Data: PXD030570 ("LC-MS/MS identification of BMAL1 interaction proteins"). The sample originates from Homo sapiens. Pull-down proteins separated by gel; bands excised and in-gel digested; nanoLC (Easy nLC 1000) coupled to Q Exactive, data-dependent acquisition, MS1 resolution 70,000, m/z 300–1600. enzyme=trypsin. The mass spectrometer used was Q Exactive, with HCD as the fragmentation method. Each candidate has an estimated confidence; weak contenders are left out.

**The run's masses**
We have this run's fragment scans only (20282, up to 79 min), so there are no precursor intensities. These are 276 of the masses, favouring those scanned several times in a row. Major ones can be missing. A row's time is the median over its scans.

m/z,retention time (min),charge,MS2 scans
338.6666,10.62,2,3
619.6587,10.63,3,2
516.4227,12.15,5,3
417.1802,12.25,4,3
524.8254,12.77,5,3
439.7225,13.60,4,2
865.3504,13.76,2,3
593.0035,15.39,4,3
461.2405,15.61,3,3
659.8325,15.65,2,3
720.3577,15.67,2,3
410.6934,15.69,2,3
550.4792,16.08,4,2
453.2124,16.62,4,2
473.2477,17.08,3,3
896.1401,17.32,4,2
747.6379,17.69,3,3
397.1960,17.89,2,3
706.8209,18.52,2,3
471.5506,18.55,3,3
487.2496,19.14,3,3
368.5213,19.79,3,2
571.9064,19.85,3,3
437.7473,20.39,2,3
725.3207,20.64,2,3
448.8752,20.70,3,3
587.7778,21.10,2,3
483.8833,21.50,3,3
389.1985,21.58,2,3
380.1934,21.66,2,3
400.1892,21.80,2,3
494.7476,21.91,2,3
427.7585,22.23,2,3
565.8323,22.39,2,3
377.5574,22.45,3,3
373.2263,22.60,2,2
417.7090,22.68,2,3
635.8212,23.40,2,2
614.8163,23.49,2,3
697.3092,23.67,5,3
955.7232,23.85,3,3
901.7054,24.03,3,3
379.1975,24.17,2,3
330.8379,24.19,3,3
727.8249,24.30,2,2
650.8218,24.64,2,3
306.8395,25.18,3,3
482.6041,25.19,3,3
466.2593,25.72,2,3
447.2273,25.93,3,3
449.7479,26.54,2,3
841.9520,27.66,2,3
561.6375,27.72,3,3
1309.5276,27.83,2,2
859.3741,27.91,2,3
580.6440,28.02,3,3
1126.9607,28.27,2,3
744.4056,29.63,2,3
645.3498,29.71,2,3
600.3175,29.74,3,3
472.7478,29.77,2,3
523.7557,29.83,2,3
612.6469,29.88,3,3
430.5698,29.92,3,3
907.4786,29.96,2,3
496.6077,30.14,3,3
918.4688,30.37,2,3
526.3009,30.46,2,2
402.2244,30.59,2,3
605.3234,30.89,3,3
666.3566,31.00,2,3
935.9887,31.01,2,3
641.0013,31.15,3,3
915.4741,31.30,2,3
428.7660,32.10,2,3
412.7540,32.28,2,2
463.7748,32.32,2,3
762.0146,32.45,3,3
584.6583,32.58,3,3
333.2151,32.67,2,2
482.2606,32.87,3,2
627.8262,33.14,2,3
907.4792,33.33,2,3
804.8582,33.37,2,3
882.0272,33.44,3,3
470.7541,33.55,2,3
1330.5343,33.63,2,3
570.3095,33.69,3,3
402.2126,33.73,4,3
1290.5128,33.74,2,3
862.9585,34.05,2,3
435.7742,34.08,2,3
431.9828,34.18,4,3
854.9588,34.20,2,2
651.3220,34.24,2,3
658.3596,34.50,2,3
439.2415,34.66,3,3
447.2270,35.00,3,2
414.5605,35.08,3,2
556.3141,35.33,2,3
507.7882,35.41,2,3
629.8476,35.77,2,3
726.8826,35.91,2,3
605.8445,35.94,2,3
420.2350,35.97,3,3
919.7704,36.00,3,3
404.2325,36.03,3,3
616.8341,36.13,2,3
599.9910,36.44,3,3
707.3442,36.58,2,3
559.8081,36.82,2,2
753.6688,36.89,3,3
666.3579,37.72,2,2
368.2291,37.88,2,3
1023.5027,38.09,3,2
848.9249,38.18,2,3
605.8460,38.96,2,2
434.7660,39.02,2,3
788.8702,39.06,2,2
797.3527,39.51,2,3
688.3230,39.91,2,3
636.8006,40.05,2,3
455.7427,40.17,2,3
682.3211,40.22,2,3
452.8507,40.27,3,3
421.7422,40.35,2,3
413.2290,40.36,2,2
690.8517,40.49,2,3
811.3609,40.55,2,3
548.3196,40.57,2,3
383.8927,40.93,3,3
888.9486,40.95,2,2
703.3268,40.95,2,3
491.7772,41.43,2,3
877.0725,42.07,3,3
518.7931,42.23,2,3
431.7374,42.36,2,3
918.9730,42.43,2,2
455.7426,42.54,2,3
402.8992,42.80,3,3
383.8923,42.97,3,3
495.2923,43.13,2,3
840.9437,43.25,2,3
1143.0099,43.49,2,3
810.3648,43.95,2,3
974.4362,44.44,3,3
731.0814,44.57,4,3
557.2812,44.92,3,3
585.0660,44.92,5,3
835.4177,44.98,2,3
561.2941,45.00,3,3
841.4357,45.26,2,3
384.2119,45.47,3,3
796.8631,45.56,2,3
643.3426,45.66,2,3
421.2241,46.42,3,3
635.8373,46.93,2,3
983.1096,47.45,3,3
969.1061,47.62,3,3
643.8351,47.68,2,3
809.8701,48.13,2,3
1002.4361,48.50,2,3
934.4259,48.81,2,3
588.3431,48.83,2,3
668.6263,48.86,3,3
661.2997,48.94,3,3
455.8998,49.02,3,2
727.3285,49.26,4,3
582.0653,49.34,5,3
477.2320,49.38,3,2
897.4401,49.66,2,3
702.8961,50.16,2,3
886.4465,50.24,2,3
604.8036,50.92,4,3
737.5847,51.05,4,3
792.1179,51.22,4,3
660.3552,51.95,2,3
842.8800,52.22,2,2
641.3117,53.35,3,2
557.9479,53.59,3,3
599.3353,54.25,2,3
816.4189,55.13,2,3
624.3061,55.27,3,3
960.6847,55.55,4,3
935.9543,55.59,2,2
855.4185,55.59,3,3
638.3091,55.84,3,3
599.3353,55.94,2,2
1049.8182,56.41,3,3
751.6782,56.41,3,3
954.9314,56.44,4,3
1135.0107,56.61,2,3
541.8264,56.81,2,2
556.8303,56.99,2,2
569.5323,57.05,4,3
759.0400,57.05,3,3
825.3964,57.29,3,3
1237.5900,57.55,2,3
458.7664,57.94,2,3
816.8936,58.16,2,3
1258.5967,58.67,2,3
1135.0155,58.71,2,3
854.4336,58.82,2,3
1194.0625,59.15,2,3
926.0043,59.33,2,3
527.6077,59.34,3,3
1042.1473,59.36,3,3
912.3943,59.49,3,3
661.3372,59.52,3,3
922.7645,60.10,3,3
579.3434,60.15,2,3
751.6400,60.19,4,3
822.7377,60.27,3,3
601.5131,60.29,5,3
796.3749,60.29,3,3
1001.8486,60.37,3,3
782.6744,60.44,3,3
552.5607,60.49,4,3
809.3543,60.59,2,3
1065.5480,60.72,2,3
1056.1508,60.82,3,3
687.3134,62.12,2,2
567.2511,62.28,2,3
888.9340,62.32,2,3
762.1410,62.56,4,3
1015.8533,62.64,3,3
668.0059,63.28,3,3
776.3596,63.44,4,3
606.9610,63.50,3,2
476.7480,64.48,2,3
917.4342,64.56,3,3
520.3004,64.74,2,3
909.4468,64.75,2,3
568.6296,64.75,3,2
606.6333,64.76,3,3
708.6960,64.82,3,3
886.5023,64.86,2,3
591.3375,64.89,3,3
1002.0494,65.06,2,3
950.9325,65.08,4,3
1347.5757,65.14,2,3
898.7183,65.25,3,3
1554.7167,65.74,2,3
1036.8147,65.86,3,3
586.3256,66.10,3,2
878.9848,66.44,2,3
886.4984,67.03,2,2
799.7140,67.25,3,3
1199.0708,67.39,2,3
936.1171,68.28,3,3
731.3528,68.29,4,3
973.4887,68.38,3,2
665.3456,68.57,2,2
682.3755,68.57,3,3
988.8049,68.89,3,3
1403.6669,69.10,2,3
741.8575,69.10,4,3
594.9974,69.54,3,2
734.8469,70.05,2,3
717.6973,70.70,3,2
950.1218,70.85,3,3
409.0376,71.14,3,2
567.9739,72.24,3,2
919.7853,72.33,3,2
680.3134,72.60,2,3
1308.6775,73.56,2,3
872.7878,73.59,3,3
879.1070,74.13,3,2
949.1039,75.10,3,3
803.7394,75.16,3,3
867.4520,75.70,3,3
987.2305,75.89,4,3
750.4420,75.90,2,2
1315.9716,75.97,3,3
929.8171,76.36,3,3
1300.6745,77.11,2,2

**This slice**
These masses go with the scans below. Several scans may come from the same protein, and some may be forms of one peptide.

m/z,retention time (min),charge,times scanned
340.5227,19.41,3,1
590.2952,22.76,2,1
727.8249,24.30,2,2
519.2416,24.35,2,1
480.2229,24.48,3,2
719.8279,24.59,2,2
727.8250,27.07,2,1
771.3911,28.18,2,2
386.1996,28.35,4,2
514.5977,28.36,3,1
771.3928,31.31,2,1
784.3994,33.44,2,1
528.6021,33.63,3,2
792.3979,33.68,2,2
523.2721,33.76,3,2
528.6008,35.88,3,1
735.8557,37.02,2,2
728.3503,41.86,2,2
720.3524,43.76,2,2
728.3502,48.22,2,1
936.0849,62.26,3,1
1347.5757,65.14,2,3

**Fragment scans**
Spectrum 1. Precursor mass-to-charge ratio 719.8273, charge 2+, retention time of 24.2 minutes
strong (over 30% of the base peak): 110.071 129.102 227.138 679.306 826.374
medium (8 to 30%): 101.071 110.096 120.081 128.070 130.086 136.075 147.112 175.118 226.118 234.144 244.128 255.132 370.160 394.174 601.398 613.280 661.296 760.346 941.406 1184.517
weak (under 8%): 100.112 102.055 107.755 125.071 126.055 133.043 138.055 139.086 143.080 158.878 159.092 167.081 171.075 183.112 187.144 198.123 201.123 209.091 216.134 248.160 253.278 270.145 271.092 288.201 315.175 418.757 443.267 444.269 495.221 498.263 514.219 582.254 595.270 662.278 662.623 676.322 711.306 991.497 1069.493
Assignments:
y(1): 147.112
y(2): 234.144
y(3): 394.174
y(4): 495.221
y(5): 582.254
y(6): 679.306
y(7): 826.374
y(8): 941.406
y(9): 1069.493
y(10): 1184.517
b(2): 255.132
b(3): 370.160
b(5): 613.280
b(6): 760.346
y(1)-H2O: 129.102
y(1)-NH3: 130.086
y(2)-H2O: 216.134
y(6)-H2O: 661.296
y(6)-NH3: 662.278
b(5)-H2O: 595.270
a(2): 227.138
internal DK: 244.128
imm(E): 102.055
imm(F): 120.081
imm(C(cam)): 133.043
Candidates:
#1 [Delta:H(2)C(2)]-VEDKDFPSTC[Carbamidomethyl]SK (fairly high)
Source protein: Basic helix-loop-helix ARNT-like protein 1 (BMAL1, O00327)

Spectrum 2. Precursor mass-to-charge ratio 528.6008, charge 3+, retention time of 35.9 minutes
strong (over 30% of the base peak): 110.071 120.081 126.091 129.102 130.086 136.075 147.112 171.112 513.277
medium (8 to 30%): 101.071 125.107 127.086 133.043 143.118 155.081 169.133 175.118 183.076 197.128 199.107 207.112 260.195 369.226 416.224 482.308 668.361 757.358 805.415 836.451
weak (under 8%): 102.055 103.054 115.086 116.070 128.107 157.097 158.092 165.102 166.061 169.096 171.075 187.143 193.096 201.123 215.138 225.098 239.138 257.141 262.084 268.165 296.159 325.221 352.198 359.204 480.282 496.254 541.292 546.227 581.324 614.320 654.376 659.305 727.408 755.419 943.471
Assignments:
y(1): 147.112
y(2): 260.195
y(4): 480.282
y(5): 581.324
y(6): 668.361
y(7): 805.415
b(1): 171.112
y(1)-H2O: 129.102
y(1)-NH3: 130.086
a(1): 143.118
internal TI-CO: 187.143
internal TI-H2O: 197.128
internal TI: 215.138
internal HS: 225.098
internal C[Carbamidomethyl]T: 262.084
internal TIH: 352.198
imm(H): 110.071
imm(F): 120.081
imm(C(cam)): 133.043
imm(Y): 136.075
Candidates:
#1 [Acetyl]-KSFC[Carbamidomethyl]TIHSTGYLK (medium)
#2 K[Acetyl]SFC[Carbamidomethyl]TIHSTGYLK (very low)
The peaks do not settle the modification site.
Source protein: Basic helix-loop-helix ARNT-like protein 1 (BMAL1, O00327), if the peptide is right

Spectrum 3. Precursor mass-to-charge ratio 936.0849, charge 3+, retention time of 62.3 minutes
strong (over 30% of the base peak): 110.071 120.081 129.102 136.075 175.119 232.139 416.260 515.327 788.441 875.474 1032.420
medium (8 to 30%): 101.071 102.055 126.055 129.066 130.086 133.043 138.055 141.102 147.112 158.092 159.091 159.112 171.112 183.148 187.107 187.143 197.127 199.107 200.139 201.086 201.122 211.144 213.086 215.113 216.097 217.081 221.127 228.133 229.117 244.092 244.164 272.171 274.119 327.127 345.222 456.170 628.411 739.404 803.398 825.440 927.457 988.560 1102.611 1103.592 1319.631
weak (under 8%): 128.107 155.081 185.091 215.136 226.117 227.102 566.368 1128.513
Assignments:
y(1): 175.119
y(2): 232.139
y(3): 345.222
y(4): 416.260
y(5): 515.327
y(6): 628.411
y(7): 788.441
y(8): 875.474
y(9): 988.560
y(10): 1102.611
b(9): 1032.420
y(1)-NH3: 158.092
y(2)-NH3: 215.113
internal GL: 171.112
internal PD-CO: 185.091
internal EP-CO: 199.107
internal NL-CO: 200.139
internal LS: 201.122
internal PD: 213.086
internal NE-CO: 216.097
internal EP: 227.102
internal NL: 228.133
internal LD: 229.117
internal NE: 244.092
internal C[Carbamidomethyl]L: 274.119
internal PDN: 327.127
internal DNEP: 456.170
imm(E): 102.055
imm(C(cam)): 133.043
Candidates:
#1 KMGLDEDNEPDNEGC[Carbamidomethyl]NLSC[Carbamidomethyl]LVAIGR (high)
Source protein: Basic helix-loop-helix ARNT-like protein 1 (BMAL1, O00327)

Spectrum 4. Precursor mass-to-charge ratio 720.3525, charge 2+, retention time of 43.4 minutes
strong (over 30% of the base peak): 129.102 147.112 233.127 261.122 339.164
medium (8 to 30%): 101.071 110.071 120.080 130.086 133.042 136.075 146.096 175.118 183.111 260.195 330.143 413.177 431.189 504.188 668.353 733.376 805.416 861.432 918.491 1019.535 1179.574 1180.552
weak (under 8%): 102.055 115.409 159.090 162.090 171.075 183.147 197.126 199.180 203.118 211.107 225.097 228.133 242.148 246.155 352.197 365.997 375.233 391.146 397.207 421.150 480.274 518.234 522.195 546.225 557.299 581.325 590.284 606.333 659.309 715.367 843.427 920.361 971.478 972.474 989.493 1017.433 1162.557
Assignments:
y(1): 147.112
y(2): 260.195
y(4): 480.274
y(5): 581.325
y(6): 668.353
y(7): 805.416
y(8): 918.491
y(9): 1019.535
y(10): 1179.574
y(10) 2+: 590.284
b(2): 261.122
b(3): 421.150
b(4): 522.195
b(9): 1017.433
y(1)-H2O: 129.102
y(1)-NH3: 130.086
y(10)-NH3: 1162.557
b(4)-H2O: 504.188
a(2): 233.127
internal HS: 225.097
internal TIH: 352.197
imm(H): 110.071
imm(F): 120.080
imm(C(cam)): 133.042
imm(Y): 136.075
Candidates:
#1 [Delta:H(2)C(2)]-SFC[Carbamidomethyl]TIHSTGYLK (medium)
Source protein: Basic helix-loop-helix ARNT-like protein 1 (BMAL1, O00327), if the peptide is right

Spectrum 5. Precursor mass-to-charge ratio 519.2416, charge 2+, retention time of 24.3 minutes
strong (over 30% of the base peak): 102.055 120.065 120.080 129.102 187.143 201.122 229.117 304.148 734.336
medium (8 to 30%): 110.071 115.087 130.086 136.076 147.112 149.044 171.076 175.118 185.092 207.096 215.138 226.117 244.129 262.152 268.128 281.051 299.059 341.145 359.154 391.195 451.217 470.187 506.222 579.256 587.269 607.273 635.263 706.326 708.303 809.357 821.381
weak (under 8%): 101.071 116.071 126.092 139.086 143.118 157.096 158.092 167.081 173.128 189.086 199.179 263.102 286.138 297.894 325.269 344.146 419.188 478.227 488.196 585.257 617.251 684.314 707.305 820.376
Assignments:
y(1): 120.065
y(2): 207.096
y(3): 304.148
y(4): 451.217
y(7): 809.357
b(2): 229.117
b(3): 344.146
b(5): 587.269
b(6): 734.336
y(1)-H2O: 102.055
y(2)-H2O: 189.086
y(3)-H2O: 286.138
b(6)-NH3 2+: 359.154
a(2): 201.122
internal KDF: 391.195
internal EDKD: 488.196
internal DKDF: 506.222
imm(F): 120.080
Candidates:
#1 VEDKDFPST (high)
Source protein: Basic helix-loop-helix ARNT-like protein 1 (BMAL1, O00327)

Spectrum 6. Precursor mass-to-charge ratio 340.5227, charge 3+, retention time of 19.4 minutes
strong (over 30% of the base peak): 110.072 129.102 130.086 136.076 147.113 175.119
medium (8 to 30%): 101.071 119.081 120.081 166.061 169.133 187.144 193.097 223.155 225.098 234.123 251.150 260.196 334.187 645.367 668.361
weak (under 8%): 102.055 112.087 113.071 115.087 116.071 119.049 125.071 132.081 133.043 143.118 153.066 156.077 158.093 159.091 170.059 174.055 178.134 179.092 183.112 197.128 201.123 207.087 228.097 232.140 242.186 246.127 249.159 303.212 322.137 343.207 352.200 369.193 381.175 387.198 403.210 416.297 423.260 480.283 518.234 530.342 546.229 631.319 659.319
Assignments:
y(1): 147.113
y(2): 260.196
y(3): 423.260
y(4): 480.283
y(6): 668.361
y(7) 2+: 403.210
b(3): 352.200
y(1)-H2O: 129.102
y(1)-NH3: 130.086
y(2)-H2O: 242.186
b(2)-H2O: 197.128
b(3)-H2O: 334.187
a(2): 187.144
internal HS-H2O: 207.087
internal IH-CO: 223.155
internal HS: 225.098
internal IH: 251.150
internal TGY: 322.137
imm(H): 110.072
imm(Y): 136.076
Candidates:
#1 TIHSTGYLK (high)
Source protein: Basic helix-loop-helix ARNT-like protein 1 (BMAL1, O00327)

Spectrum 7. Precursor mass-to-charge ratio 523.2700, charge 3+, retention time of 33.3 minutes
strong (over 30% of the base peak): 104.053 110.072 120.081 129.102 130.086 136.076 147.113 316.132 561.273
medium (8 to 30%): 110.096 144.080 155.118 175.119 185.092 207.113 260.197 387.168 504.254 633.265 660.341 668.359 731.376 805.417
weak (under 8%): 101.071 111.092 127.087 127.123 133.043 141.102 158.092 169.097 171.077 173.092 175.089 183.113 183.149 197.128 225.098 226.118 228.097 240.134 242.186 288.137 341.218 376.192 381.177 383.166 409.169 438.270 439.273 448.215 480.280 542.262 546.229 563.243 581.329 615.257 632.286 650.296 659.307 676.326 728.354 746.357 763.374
Relative to scan 6, this peptide measures about 548.24 Da heavier. The peaks in common include that scan's y(1), y(2), y(4) and y(6).
Assignments:
y(1): 147.113
y(2): 260.197
y(4): 480.280
y(5): 581.329
y(6): 668.359
y(7): 805.417
b(1): 155.118
b(5): 650.296
b(6): 763.374
y(1)-H2O: 129.102
y(1)-NH3: 130.086
y(2)-H2O: 242.186
b(5)-H2O: 632.286
b(5)-NH3: 633.265
b(6)-NH3: 746.357
a(1): 127.123
internal HS: 225.098
internal HSTG: 383.166
internal STGY: 409.169
imm(H): 110.072
imm(F): 120.081
imm(C(cam)): 133.043
imm(Y): 136.076
Candidates:
#1 [Delta:H(2)C(2)]-KSFC[Carbamidomethyl]TIHSTGYLK (fairly high)
Source protein: Basic helix-loop-helix ARNT-like protein 1 (BMAL1, O00327)

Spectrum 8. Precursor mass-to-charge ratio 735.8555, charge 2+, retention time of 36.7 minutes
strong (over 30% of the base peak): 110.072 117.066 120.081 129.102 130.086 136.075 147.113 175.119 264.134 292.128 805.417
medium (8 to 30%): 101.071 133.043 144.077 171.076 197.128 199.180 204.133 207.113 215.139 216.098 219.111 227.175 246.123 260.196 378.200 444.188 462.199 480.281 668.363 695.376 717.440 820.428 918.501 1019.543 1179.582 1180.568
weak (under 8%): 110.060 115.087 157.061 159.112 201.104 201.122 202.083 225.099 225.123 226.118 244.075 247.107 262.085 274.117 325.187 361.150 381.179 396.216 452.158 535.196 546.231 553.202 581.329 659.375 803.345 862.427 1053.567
Against scan 6, this peptide measures about 451.15 Da heavier. The peaks in common include scan 6's y(1), y(2), y(4) and y(6). Shifted by that mass: scan 6's b(3) to 803.345 (b(6) here).
Assignments:
y(1): 147.113
y(2): 260.196
y(4): 480.281
y(5): 581.329
y(6): 668.363
y(7): 805.417
y(8): 918.501
y(9): 1019.543
y(10): 1179.582
b(2): 292.128
b(3): 452.158
b(4): 553.202
b(6): 803.345
y(1)-H2O: 129.102
y(1)-NH3: 130.086
b(2)-H2O: 274.117
b(4)-H2O: 535.196
a(1): 117.066
a(2): 264.134
internal TI-H2O: 197.128
internal TI: 215.139
internal HS: 225.099
internal C[Carbamidomethyl]T-H2O: 244.075
internal C[Carbamidomethyl]T: 262.085
imm(H): 110.072
imm(F): 120.081
imm(C(cam)): 133.043
imm(Y): 136.075
Candidates:
#1 [Carbamidomethyl]-SFC[Carbamidomethyl]TIHSTGYLK (medium)
Source protein: Basic helix-loop-helix ARNT-like protein 1 (BMAL1, O00327), if the peptide is right

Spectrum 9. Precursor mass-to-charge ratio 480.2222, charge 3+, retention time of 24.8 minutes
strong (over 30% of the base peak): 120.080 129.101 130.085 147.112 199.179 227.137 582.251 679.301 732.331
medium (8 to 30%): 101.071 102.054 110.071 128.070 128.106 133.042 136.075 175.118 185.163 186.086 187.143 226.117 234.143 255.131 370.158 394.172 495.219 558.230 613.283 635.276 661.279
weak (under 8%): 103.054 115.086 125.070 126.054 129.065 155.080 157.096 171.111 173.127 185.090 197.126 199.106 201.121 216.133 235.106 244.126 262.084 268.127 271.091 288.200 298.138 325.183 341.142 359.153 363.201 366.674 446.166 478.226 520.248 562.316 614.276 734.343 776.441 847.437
Same neutral mass as scan 1, in a different charge state. Recurring here: that scan's b(3), b(5), y(1), y(2), y(3), y(4), y(5) and y(6).
Assignments:
y(1): 147.112
y(2): 234.143
y(3): 394.172
y(4): 495.219
y(5): 582.251
y(6): 679.301
b(2): 255.131
b(3): 370.158
b(5): 613.283
y(1)-H2O: 129.101
y(1)-NH3: 130.085
y(2)-H2O: 216.133
b(5)-H2O 2+: 298.138
a(2): 227.137
internal PS-CO: 157.096
internal PS: 185.090
internal DK: 244.126
internal TC[Carbamidomethyl]: 262.084
internal DKD: 359.153
internal PSTC[Carbamidomethyl]: 446.166
imm(E): 102.054
imm(F): 120.080
imm(C(cam)): 133.042
Candidates:
#1 [Delta:H(2)C(2)]-VEDKDFPSTC[Carbamidomethyl]SK (fairly high)
Source protein: Basic helix-loop-helix ARNT-like protein 1 (BMAL1, O00327)

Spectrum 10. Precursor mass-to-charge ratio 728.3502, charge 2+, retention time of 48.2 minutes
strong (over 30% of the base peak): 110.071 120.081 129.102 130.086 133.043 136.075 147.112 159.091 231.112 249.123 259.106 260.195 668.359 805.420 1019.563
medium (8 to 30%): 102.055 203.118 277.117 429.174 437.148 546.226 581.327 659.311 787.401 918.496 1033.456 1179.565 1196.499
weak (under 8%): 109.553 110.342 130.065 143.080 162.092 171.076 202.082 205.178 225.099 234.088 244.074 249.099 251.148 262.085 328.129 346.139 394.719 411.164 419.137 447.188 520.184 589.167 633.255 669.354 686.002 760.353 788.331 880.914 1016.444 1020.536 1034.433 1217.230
Compared with scan 6, the neutral mass is about 436.14 Da heavier. Shared peaks include scan 6's y(1), y(2) and y(6). Shifted by that mass: scan 6's b(3) to 788.331 (b(6) here).
Assignments:
y(1): 147.112
y(2): 260.195
y(5): 581.327
y(6): 668.359
y(7): 805.420
y(8): 918.496
y(9): 1019.563
y(10): 1179.565
b(2): 277.117
b(3): 437.148
b(6): 788.331
b(10): 1196.499
y(1)-H2O: 129.102
y(1)-NH3: 130.086
y(7)-H2O: 787.401
b(2)-H2O: 259.106
b(3)-H2O: 419.137
b(4)-H2O: 520.184
a(1): 102.055
a(2): 249.123
internal HS: 225.099
internal C[Carbamidomethyl]T-CO: 234.088
internal C[Carbamidomethyl]T-H2O: 244.074
internal IH: 251.148
internal C[Carbamidomethyl]T: 262.085
imm(H): 110.071
imm(F): 120.081
imm(C(cam)): 133.043
imm(Y): 136.075
Candidates:
#1 [Acetyl]-SFC[Carbamidomethyl]TIHSTGYLK (fairly high)
Source protein: Basic helix-loop-helix ARNT-like protein 1 (BMAL1, O00327)

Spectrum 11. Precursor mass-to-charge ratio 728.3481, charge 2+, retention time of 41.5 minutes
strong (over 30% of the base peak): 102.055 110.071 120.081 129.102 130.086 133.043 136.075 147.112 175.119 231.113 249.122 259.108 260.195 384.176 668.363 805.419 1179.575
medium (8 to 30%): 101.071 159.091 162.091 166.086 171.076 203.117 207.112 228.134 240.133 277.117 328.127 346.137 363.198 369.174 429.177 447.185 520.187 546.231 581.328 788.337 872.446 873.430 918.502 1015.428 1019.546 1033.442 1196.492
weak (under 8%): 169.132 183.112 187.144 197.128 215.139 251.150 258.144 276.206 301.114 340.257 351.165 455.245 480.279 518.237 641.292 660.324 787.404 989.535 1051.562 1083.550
The same precursor as scan 10, but 7 min earlier. Shared peaks include scan 10's y(1), y(2), y(5), y(6), y(7), y(8), y(9) and y(10).
Assignments:
y(1): 147.112
y(2): 260.195
y(4): 480.279
y(5): 581.328
y(6): 668.363
y(7): 805.419
y(8): 918.502
y(9): 1019.546
y(10): 1179.575
b(2): 277.117
b(6): 788.337
b(9): 1033.442
b(10): 1196.492
y(1)-H2O: 129.102
y(1)-NH3: 130.086
y(7)-H2O: 787.404
b(2)-H2O: 259.108
b(4)-H2O: 520.187
b(7)-H2O 2+: 429.177
b(9)-H2O: 1015.428
a(1): 102.055
a(2): 249.122
internal TI-CO: 187.144
internal TI-H2O: 197.128
internal TI: 215.139
internal IH: 251.150
imm(H): 110.071
imm(F): 120.081
imm(C(cam)): 133.043
imm(Y): 136.075
Candidates:
#1 [Acetyl]-SFC[Carbamidomethyl]TIHSTGYLK (fairly high)
Source protein: Basic helix-loop-helix ARNT-like protein 1 (BMAL1, O00327)

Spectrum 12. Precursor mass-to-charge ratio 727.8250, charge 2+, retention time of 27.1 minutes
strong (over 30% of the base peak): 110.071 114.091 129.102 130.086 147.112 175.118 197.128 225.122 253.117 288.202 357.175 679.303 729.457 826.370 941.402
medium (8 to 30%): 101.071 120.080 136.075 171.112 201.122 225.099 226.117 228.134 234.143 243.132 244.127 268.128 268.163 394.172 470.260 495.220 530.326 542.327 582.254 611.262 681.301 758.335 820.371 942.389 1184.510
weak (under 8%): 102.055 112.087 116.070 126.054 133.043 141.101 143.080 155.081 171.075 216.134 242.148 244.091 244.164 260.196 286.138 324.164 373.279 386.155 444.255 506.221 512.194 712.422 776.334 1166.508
Relative to scan 9, the neutral mass is about 15.99 Da heavier. Recurring here: scan 9's y(1), y(2), y(3), y(4), y(5) and y(6). Moved by the same mass: that scan's b(3) to 386.155.
Assignments:
y(1): 147.112
y(2): 234.143
y(3): 394.172
y(4): 495.220
y(5): 582.254
y(6): 679.303
y(7): 826.370
y(8): 941.402
y(10): 1184.510
b(3): 386.155
b(6): 776.334
b(10) 2+: 611.262
y(1)-H2O: 129.102
y(1)-NH3: 130.086
y(2)-H2O: 216.134
y(10)-H2O: 1166.508
b(2)-H2O: 253.117
b(6)-H2O: 758.335
a(1): 114.091
a(2): 243.132
internal PST-H2O: 268.128
internal PST: 286.138
internal DKDF: 506.221
imm(E): 102.055
imm(F): 120.080
imm(C(cam)): 133.043
Candidates:
#1 [Acetyl]-VEDKDFPSTC[Carbamidomethyl]SK (fairly high)
Source protein: Basic helix-loop-helix ARNT-like protein 1 (BMAL1, O00327)

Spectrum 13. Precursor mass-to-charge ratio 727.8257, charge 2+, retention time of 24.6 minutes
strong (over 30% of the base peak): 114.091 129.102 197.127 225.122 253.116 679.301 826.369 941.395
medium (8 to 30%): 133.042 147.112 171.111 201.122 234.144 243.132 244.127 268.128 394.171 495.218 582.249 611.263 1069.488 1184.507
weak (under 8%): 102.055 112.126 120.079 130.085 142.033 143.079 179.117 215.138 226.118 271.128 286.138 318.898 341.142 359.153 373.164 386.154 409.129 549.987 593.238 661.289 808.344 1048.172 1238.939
The same precursor as scan 12, but 2 min earlier. Recurring here: that scan's y(2), y(3), y(4), y(5), y(6), y(7), y(8) and y(10).
Assignments:
y(1): 147.112
y(2): 234.144
y(3): 394.171
y(4): 495.218
y(5): 582.249
y(6): 679.301
y(7): 826.369
y(8): 941.395
y(9): 1069.488
y(10): 1184.507
b(2): 271.128
b(3): 386.154
y(1)-H2O: 129.102
y(1)-NH3: 130.085
y(6)-H2O: 661.289
b(2)-H2O: 253.116
a(1): 114.091
a(2): 243.132
internal DK: 244.127
internal PST-H2O: 268.128
internal PST: 286.138
internal DKD: 359.153
imm(E): 102.055
imm(F): 120.079
imm(C(cam)): 133.042
Candidates:
#1 [Acetyl]-VEDKDFPSTC[Carbamidomethyl]SK (fairly high)
Source protein: Basic helix-loop-helix ARNT-like protein 1 (BMAL1, O00327)

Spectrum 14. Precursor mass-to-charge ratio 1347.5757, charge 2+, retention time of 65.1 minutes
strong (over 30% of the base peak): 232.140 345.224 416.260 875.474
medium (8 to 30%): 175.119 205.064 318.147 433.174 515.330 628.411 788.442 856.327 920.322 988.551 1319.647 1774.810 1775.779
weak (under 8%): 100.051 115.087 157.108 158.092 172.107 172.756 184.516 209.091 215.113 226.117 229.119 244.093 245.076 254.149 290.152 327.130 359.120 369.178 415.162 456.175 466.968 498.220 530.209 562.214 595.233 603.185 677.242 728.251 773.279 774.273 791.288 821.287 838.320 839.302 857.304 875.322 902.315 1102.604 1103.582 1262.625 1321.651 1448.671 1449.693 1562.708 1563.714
Relative to scan 3, this peptide measures about 112.10 Da lighter. The peaks in common include scan 3's y(3), y(4), y(5), y(6), y(7), y(8), y(9) and y(10). Moved by the same mass: scan 3's b(9) to 920.322 (b(8) here).
Assignments:
y(1): 175.119
y(2): 232.140
y(3): 345.224
y(4): 416.260
y(5): 515.330
y(6): 628.411
y(7): 788.442
y(8): 875.474
y(9): 988.551
y(10): 1102.604
y(11): 1262.625
y(12): 1319.647
y(13): 1448.671
y(16): 1774.810
b(2): 205.064
b(3): 318.147
b(4): 433.174
b(5): 562.214
b(6): 677.242
b(7): 791.288
b(8): 920.322
y(1)-H2O: 157.108
y(1)-NH3: 158.092
y(2)-NH3: 215.113
b(3)-CH4SO: 254.149
b(4)-CH4SO: 369.178
b(4)-H2O: 415.162
b(5)-CH4SO: 498.220
b(7)-H2O: 773.279
b(8)-CH4SO: 856.327
b(8)-H2O: 902.315
a(3): 290.152
internal LD: 229.119
internal NE: 244.093
internal DE: 245.076
internal PDN: 327.130
internal EDN: 359.120
Candidates:
#1 M[Oxidation]GLDEDNEPDNEGC[Carbamidomethyl]NLSC[Carbamidomethyl]LVAIGR (high)
Source protein: Basic helix-loop-helix ARNT-like protein 1 (BMAL1, O00327)

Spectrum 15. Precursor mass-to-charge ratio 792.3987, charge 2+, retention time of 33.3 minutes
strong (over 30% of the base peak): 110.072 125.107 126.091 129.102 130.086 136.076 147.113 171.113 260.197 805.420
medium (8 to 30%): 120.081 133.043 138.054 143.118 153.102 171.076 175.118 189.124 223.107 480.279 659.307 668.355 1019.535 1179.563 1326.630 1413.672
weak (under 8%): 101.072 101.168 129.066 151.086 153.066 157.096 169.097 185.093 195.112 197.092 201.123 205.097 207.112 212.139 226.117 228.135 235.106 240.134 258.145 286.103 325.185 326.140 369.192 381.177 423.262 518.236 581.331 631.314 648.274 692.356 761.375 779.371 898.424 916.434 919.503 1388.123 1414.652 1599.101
Relative to scan 10, the neutral mass is about 128.10 Da heavier. Shared peaks include that scan's y(1), y(2), y(5), y(6), y(7) and y(10). Shifted by that mass: scan 10's b(6) to 916.434 (b(7) here).
Assignments:
y(1): 147.113
y(2): 260.197
y(3): 423.262
y(4): 480.279
y(5): 581.331
y(6): 668.355
y(7): 805.420
y(9): 1019.535
y(10): 1179.563
y(11): 1326.630
y(12): 1413.672
b(1): 171.113
b(2): 258.145
b(6): 779.371
b(7): 916.434
y(1)-H2O: 129.102
y(1)-NH3: 130.086
b(2)-H2O: 240.134
b(5)-H2O: 648.274
b(6)-H2O: 761.375
b(7)-H2O: 898.424
a(1): 143.118
internal SF-CO: 207.112
internal SF: 235.106
imm(H): 110.072
imm(F): 120.081
imm(C(cam)): 133.043
imm(Y): 136.076
Candidates:
#1 [Acetyl]-KSFC[Carbamidomethyl]TIHSTGYLK (fairly high)
Source protein: Basic helix-loop-helix ARNT-like protein 1 (BMAL1, O00327)

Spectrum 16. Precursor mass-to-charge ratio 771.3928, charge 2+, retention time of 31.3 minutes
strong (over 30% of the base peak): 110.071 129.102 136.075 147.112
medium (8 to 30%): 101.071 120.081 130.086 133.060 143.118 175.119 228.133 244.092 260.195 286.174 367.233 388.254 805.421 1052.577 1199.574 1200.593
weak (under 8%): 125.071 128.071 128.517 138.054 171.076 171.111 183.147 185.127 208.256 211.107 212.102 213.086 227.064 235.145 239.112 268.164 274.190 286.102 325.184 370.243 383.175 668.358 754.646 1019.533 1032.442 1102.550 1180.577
Against scan 7, the neutral mass is about 26.02 Da lighter. Shared peaks include scan 7's y(1), y(2), y(6) and y(7).
Assignments:
y(1): 147.112
y(2): 260.195
y(6): 668.358
y(7): 805.421
y(1)-H2O: 129.102
y(1)-NH3: 130.086
imm(H): 110.071
imm(F): 120.081
imm(Y): 136.075
Candidates:
#1 KSFC[Carbamidomethyl]TIHSTGYLK (fairly high)
Source protein: Basic helix-loop-helix ARNT-like protein 1 (BMAL1, O00327)

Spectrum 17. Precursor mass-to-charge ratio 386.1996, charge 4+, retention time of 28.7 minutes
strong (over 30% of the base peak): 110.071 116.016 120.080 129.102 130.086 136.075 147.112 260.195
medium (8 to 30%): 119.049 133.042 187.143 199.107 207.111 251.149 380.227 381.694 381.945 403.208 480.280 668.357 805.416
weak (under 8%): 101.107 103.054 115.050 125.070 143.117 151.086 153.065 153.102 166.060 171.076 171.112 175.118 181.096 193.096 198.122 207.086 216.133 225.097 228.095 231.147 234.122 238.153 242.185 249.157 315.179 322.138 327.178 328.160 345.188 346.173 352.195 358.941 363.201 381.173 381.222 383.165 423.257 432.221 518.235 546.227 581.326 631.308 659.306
Same neutral mass as scan 16, in a different charge state, but 3 min earlier. The peaks in common include scan 16's y(1), y(2), y(6) and y(7).
Assignments:
y(1): 147.112
y(2): 260.195
y(3): 423.257
y(4): 480.280
y(5): 581.326
y(6): 668.357
y(7): 805.416
y(7) 2+: 403.208
b(2): 216.133
b(3): 363.201
y(1)-H2O: 129.102
y(1)-NH3: 130.086
y(2)-H2O: 242.185
b(2)-H2O: 198.122
b(2)-NH3: 199.107
b(3)-H2O: 345.188
b(3)-NH3: 346.173
a(1): 101.107
precursor-H2O 4+: 381.694
precursor-NH3 4+: 381.945
internal HS-H2O: 207.086
internal HS: 225.097
internal IH: 251.149
internal TGY: 322.138
internal TIH: 352.195
internal HSTG: 383.165
imm(H): 110.071
imm(F): 120.080
imm(C(cam)): 133.042
imm(Y): 136.075
Candidates:
#1 KSFC[Carbamidomethyl]TIHSTGYLK (high)
Source protein: Basic helix-loop-helix ARNT-like protein 1 (BMAL1, O00327)

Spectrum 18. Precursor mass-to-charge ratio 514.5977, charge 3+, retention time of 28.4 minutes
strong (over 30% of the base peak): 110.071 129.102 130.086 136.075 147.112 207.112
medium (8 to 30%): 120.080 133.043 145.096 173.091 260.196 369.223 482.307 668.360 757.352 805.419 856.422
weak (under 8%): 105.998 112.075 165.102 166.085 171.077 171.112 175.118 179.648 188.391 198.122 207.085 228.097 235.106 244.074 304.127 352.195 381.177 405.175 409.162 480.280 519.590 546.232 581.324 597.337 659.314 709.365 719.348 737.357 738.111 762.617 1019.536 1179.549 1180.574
The same neutral mass as scan 16, at another charge, but 3 min earlier. The peaks in common include scan 16's y(1), y(2), y(6) and y(7).
Assignments:
y(1): 147.112
y(2): 260.196
y(4): 480.280
y(5): 581.324
y(6): 668.360
y(7): 805.419
y(9): 1019.536
b(6): 737.357
y(1)-H2O: 129.102
y(1)-NH3: 130.086
b(2)-H2O: 198.122
b(5)-NH3 2+: 304.127
b(6)-H2O: 719.348
b(7)-H2O: 856.422
a(6): 709.365
internal SF-CO: 207.112
internal SF: 235.106
internal TIH: 352.195
imm(H): 110.071
imm(F): 120.080
imm(C(cam)): 133.043
imm(Y): 136.075
Candidates:
#1 KSFC[Carbamidomethyl]TIHSTGYLK (high)
Source protein: Basic helix-loop-helix ARNT-like protein 1 (BMAL1, O00327)

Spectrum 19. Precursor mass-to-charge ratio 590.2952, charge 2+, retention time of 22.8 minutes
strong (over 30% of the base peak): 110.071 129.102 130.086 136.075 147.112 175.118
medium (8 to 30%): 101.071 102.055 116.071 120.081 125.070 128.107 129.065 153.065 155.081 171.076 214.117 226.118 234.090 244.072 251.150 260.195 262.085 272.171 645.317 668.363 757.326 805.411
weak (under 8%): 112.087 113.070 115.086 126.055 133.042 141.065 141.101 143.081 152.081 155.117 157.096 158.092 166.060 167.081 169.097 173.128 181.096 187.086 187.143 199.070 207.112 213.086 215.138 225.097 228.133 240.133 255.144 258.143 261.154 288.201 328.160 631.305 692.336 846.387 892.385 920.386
Against scan 6, the neutral mass is about 160.03 Da heavier. Recurring here: scan 6's y(1), y(2) and y(6).
Assignments:
y(1): 147.112
y(2): 260.195
y(6): 668.363
y(7): 805.411
b(2): 262.085
b(7): 757.326
b(8): 920.386
y(1)-H2O: 129.102
y(1)-NH3: 130.086
b(2)-H2O: 244.072
a(1): 133.042
a(2): 234.090
imm(H): 110.071
imm(Y): 136.075
Candidates:
#1 C[Carbamidomethyl]TIHSTGYLK (high)
Source protein: Basic helix-loop-helix ARNT-like protein 1 (BMAL1, O00327)

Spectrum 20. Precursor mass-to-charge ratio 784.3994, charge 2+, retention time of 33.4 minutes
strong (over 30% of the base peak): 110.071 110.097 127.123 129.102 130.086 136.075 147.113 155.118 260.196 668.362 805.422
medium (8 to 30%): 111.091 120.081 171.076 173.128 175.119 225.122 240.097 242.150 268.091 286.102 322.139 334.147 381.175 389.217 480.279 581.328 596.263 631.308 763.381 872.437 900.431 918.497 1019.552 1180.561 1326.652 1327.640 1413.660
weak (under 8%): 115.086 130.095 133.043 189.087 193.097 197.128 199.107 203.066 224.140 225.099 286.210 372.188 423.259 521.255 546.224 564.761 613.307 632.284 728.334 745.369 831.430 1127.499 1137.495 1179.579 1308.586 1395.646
Same neutral mass as scan 7, at another charge and at about the same time. The peaks in common include that scan's b(1), b(6), y(1), y(2), y(4), y(5), y(6) and y(7).
Assignments:
y(1): 147.113
y(2): 260.196
y(3): 423.259
y(4): 480.279
y(5): 581.328
y(6): 668.362
y(7): 805.422
y(8): 918.497
y(9): 1019.552
y(10): 1179.579
y(11): 1326.652
y(12): 1413.660
b(1): 155.118
b(2): 242.150
b(3): 389.217
b(6): 763.381
b(7): 900.431
b(11): 1308.586
y(1)-H2O: 129.102
y(1)-NH3: 130.086
y(12)-H2O: 1395.646
b(2)-H2O: 224.140
b(2)-NH3: 225.122
b(3)-NH3: 372.188
b(5)-H2O: 632.284
b(6)-H2O: 745.369
b(10)-NH3 2+: 564.761
a(1): 127.123
a(7): 872.437
internal ST-H2O: 171.076
internal ST: 189.087
internal HS: 225.099
internal TGY: 322.139
imm(H): 110.071
imm(F): 120.081
imm(C(cam)): 133.043
imm(Y): 136.075
Candidates:
#1 [Delta:H(2)C(2)]-KSFC[Carbamidomethyl]TIHSTGYLK (fairly high)
Source protein: Basic helix-loop-helix ARNT-like protein 1 (BMAL1, O00327)

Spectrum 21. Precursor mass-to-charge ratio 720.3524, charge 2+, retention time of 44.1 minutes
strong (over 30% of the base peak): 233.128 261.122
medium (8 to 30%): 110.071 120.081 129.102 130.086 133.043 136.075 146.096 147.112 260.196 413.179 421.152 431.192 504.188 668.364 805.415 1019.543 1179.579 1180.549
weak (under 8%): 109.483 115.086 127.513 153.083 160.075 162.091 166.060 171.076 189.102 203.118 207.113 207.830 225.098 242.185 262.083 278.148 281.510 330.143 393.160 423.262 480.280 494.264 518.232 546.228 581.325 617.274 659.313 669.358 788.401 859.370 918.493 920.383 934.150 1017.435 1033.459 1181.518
Compared with scan 20, the neutral mass is about 128.09 Da lighter. The peaks in common include that scan's y(3), y(4), y(5), y(6), y(7), y(8), y(9) and y(10). Moved by the same mass: scan 20's b(3) to 261.122 (b(2) here).
Assignments:
y(1): 147.112
y(2): 260.196
y(3): 423.262
y(4): 480.280
y(5): 581.325
y(6): 668.364
y(7): 805.415
y(8): 918.493
y(9): 1019.543
y(10): 1179.579
b(2): 261.122
b(3): 421.152
b(7): 859.370
b(9): 1017.435
y(1)-H2O: 129.102
y(1)-NH3: 130.086
y(2)-H2O: 242.185
y(7)-NH3: 788.401
b(4)-H2O: 504.188
b(5)-H2O: 617.274
a(2): 233.128
a(3): 393.160
internal HS: 225.098
internal C[Carbamidomethyl]T: 262.083
imm(H): 110.071
imm(F): 120.081
imm(C(cam)): 133.043
imm(Y): 136.075
Candidates:
#1 [Delta:H(2)C(2)]-SFC[Carbamidomethyl]TIHSTGYLK (fairly high)
Source protein: Basic helix-loop-helix ARNT-like protein 1 (BMAL1, O00327)

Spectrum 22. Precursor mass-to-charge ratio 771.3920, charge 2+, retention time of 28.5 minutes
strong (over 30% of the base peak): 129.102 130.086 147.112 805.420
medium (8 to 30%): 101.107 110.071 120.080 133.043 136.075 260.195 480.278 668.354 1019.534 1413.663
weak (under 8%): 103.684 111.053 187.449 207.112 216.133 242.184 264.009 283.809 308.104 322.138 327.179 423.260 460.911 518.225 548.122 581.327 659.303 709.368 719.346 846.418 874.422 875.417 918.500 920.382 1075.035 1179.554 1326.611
Same neutral mass as scan 17, in a different charge state and at about the same time. Recurring here: scan 17's b(2), y(1), y(2), y(3), y(4), y(5), y(6) and y(7).
Assignments:
y(1): 147.112
y(2): 260.195
y(3): 423.260
y(4): 480.278
y(5): 581.327
y(6): 668.354
y(7): 805.420
y(8): 918.500
y(9): 1019.534
y(12): 1413.663
b(2): 216.133
b(7): 874.422
y(1)-H2O: 129.102
y(1)-NH3: 130.086
y(2)-H2O: 242.184
b(6)-H2O: 719.346
a(1): 101.107
internal FC[Carbamidomethyl]: 308.104
internal TGY: 322.138
imm(H): 110.071
imm(F): 120.080
imm(C(cam)): 133.043
imm(Y): 136.075
Candidates:
#1 KSFC[Carbamidomethyl]TIHSTGYLK (high)
Source protein: Basic helix-loop-helix ARNT-like protein 1 (BMAL1, O00327)

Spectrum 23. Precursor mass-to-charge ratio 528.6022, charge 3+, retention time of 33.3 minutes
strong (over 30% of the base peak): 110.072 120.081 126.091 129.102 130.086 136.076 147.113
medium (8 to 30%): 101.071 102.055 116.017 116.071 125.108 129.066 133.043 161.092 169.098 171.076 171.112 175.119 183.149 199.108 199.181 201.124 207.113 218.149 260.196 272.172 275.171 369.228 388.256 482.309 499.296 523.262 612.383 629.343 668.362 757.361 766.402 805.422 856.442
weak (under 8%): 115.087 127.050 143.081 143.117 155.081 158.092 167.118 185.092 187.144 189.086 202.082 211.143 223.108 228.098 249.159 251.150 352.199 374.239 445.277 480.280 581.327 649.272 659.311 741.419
The same neutral mass as scan 15, at another charge and at about the same time. The peaks in common include scan 15's b(1), y(1), y(2), y(4), y(5), y(6) and y(7).
Assignments:
y(1): 147.113
y(2): 260.196
y(4): 480.280
y(5): 581.327
y(6): 668.362
y(7): 805.422
b(1): 171.112
y(1)-H2O: 129.102
y(1)-NH3: 130.086
a(1): 143.117
internal ST-CO: 161.092
internal ST-H2O: 171.076
internal ST: 189.086
internal IH: 251.150
internal TIH: 352.199
imm(H): 110.072
imm(F): 120.081
imm(C(cam)): 133.043
imm(Y): 136.076
Candidates:
#1 [Acetyl]-KSFC[Carbamidomethyl]TIHSTGYLK (fairly high)
Source protein: Basic helix-loop-helix ARNT-like protein 1 (BMAL1, O00327)

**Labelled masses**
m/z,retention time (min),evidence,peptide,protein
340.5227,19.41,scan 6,TIHSTGYLK,BMAL1
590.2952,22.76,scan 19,C[Carbamidomethyl]TIHSTGYLK,BMAL1
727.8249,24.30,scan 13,[Acetyl]-VEDKDFPSTC[Carbamidomethyl]SK,BMAL1
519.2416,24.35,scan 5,VEDKDFPST,BMAL1
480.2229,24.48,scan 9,[Delta:H(2)C(2)]-VEDKDFPSTC[Carbamidomethyl]SK,BMAL1
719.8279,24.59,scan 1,[Delta:H(2)C(2)]-VEDKDFPSTC[Carbamidomethyl]SK,BMAL1
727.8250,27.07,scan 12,[Acetyl]-VEDKDFPSTC[Carbamidomethyl]SK,BMAL1
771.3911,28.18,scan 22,KSFC[Carbamidomethyl]TIHSTGYLK,BMAL1
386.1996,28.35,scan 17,KSFC[Carbamidomethyl]TIHSTGYLK,BMAL1
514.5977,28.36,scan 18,KSFC[Carbamidomethyl]TIHSTGYLK,BMAL1
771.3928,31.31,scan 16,KSFC[Carbamidomethyl]TIHSTGYLK,BMAL1
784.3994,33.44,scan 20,[Delta:H(2)C(2)]-KSFC[Carbamidomethyl]TIHSTGYLK,BMAL1
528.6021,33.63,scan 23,[Acetyl]-KSFC[Carbamidomethyl]TIHSTGYLK,BMAL1
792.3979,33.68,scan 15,[Acetyl]-KSFC[Carbamidomethyl]TIHSTGYLK,BMAL1
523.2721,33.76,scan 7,[Delta:H(2)C(2)]-KSFC[Carbamidomethyl]TIHSTGYLK,BMAL1
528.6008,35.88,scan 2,[Acetyl]-KSFC[Carbamidomethyl]TIHSTGYLK (uncertain),"BMAL1, if the peptide is right"
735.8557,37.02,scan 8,[Carbamidomethyl]-SFC[Carbamidomethyl]TIHSTGYLK (uncertain),"BMAL1, if the peptide is right"
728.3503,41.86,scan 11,[Acetyl]-SFC[Carbamidomethyl]TIHSTGYLK,BMAL1
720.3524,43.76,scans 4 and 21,[Delta:H(2)C(2)]-SFC[Carbamidomethyl]TIHSTGYLK,BMAL1
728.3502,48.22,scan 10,[Acetyl]-SFC[Carbamidomethyl]TIHSTGYLK,BMAL1
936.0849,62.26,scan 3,KMGLDEDNEPDNEGC[Carbamidomethyl]NLSC[Carbamidomethyl]LVAIGR,BMAL1
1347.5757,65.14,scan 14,M[Oxidation]GLDEDNEPDNEGC[Carbamidomethyl]NLSC[Carbamidomethyl]LVAIGR,BMAL1

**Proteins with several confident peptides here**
- Scans 1, 3, 5, 6, 7, 9, 10, 11, 12, 13, 14, 15, 16, 17, 18, 19, 20, 21, 22 and 23: 8 peptides of Basic helix-loop-helix ARNT-like protein 1 (BMAL1, O00327). These scans cover residues 260-271, 277-289 and 295-319 of its 626 residues. Scans 2, 4 and 8 may belong here too.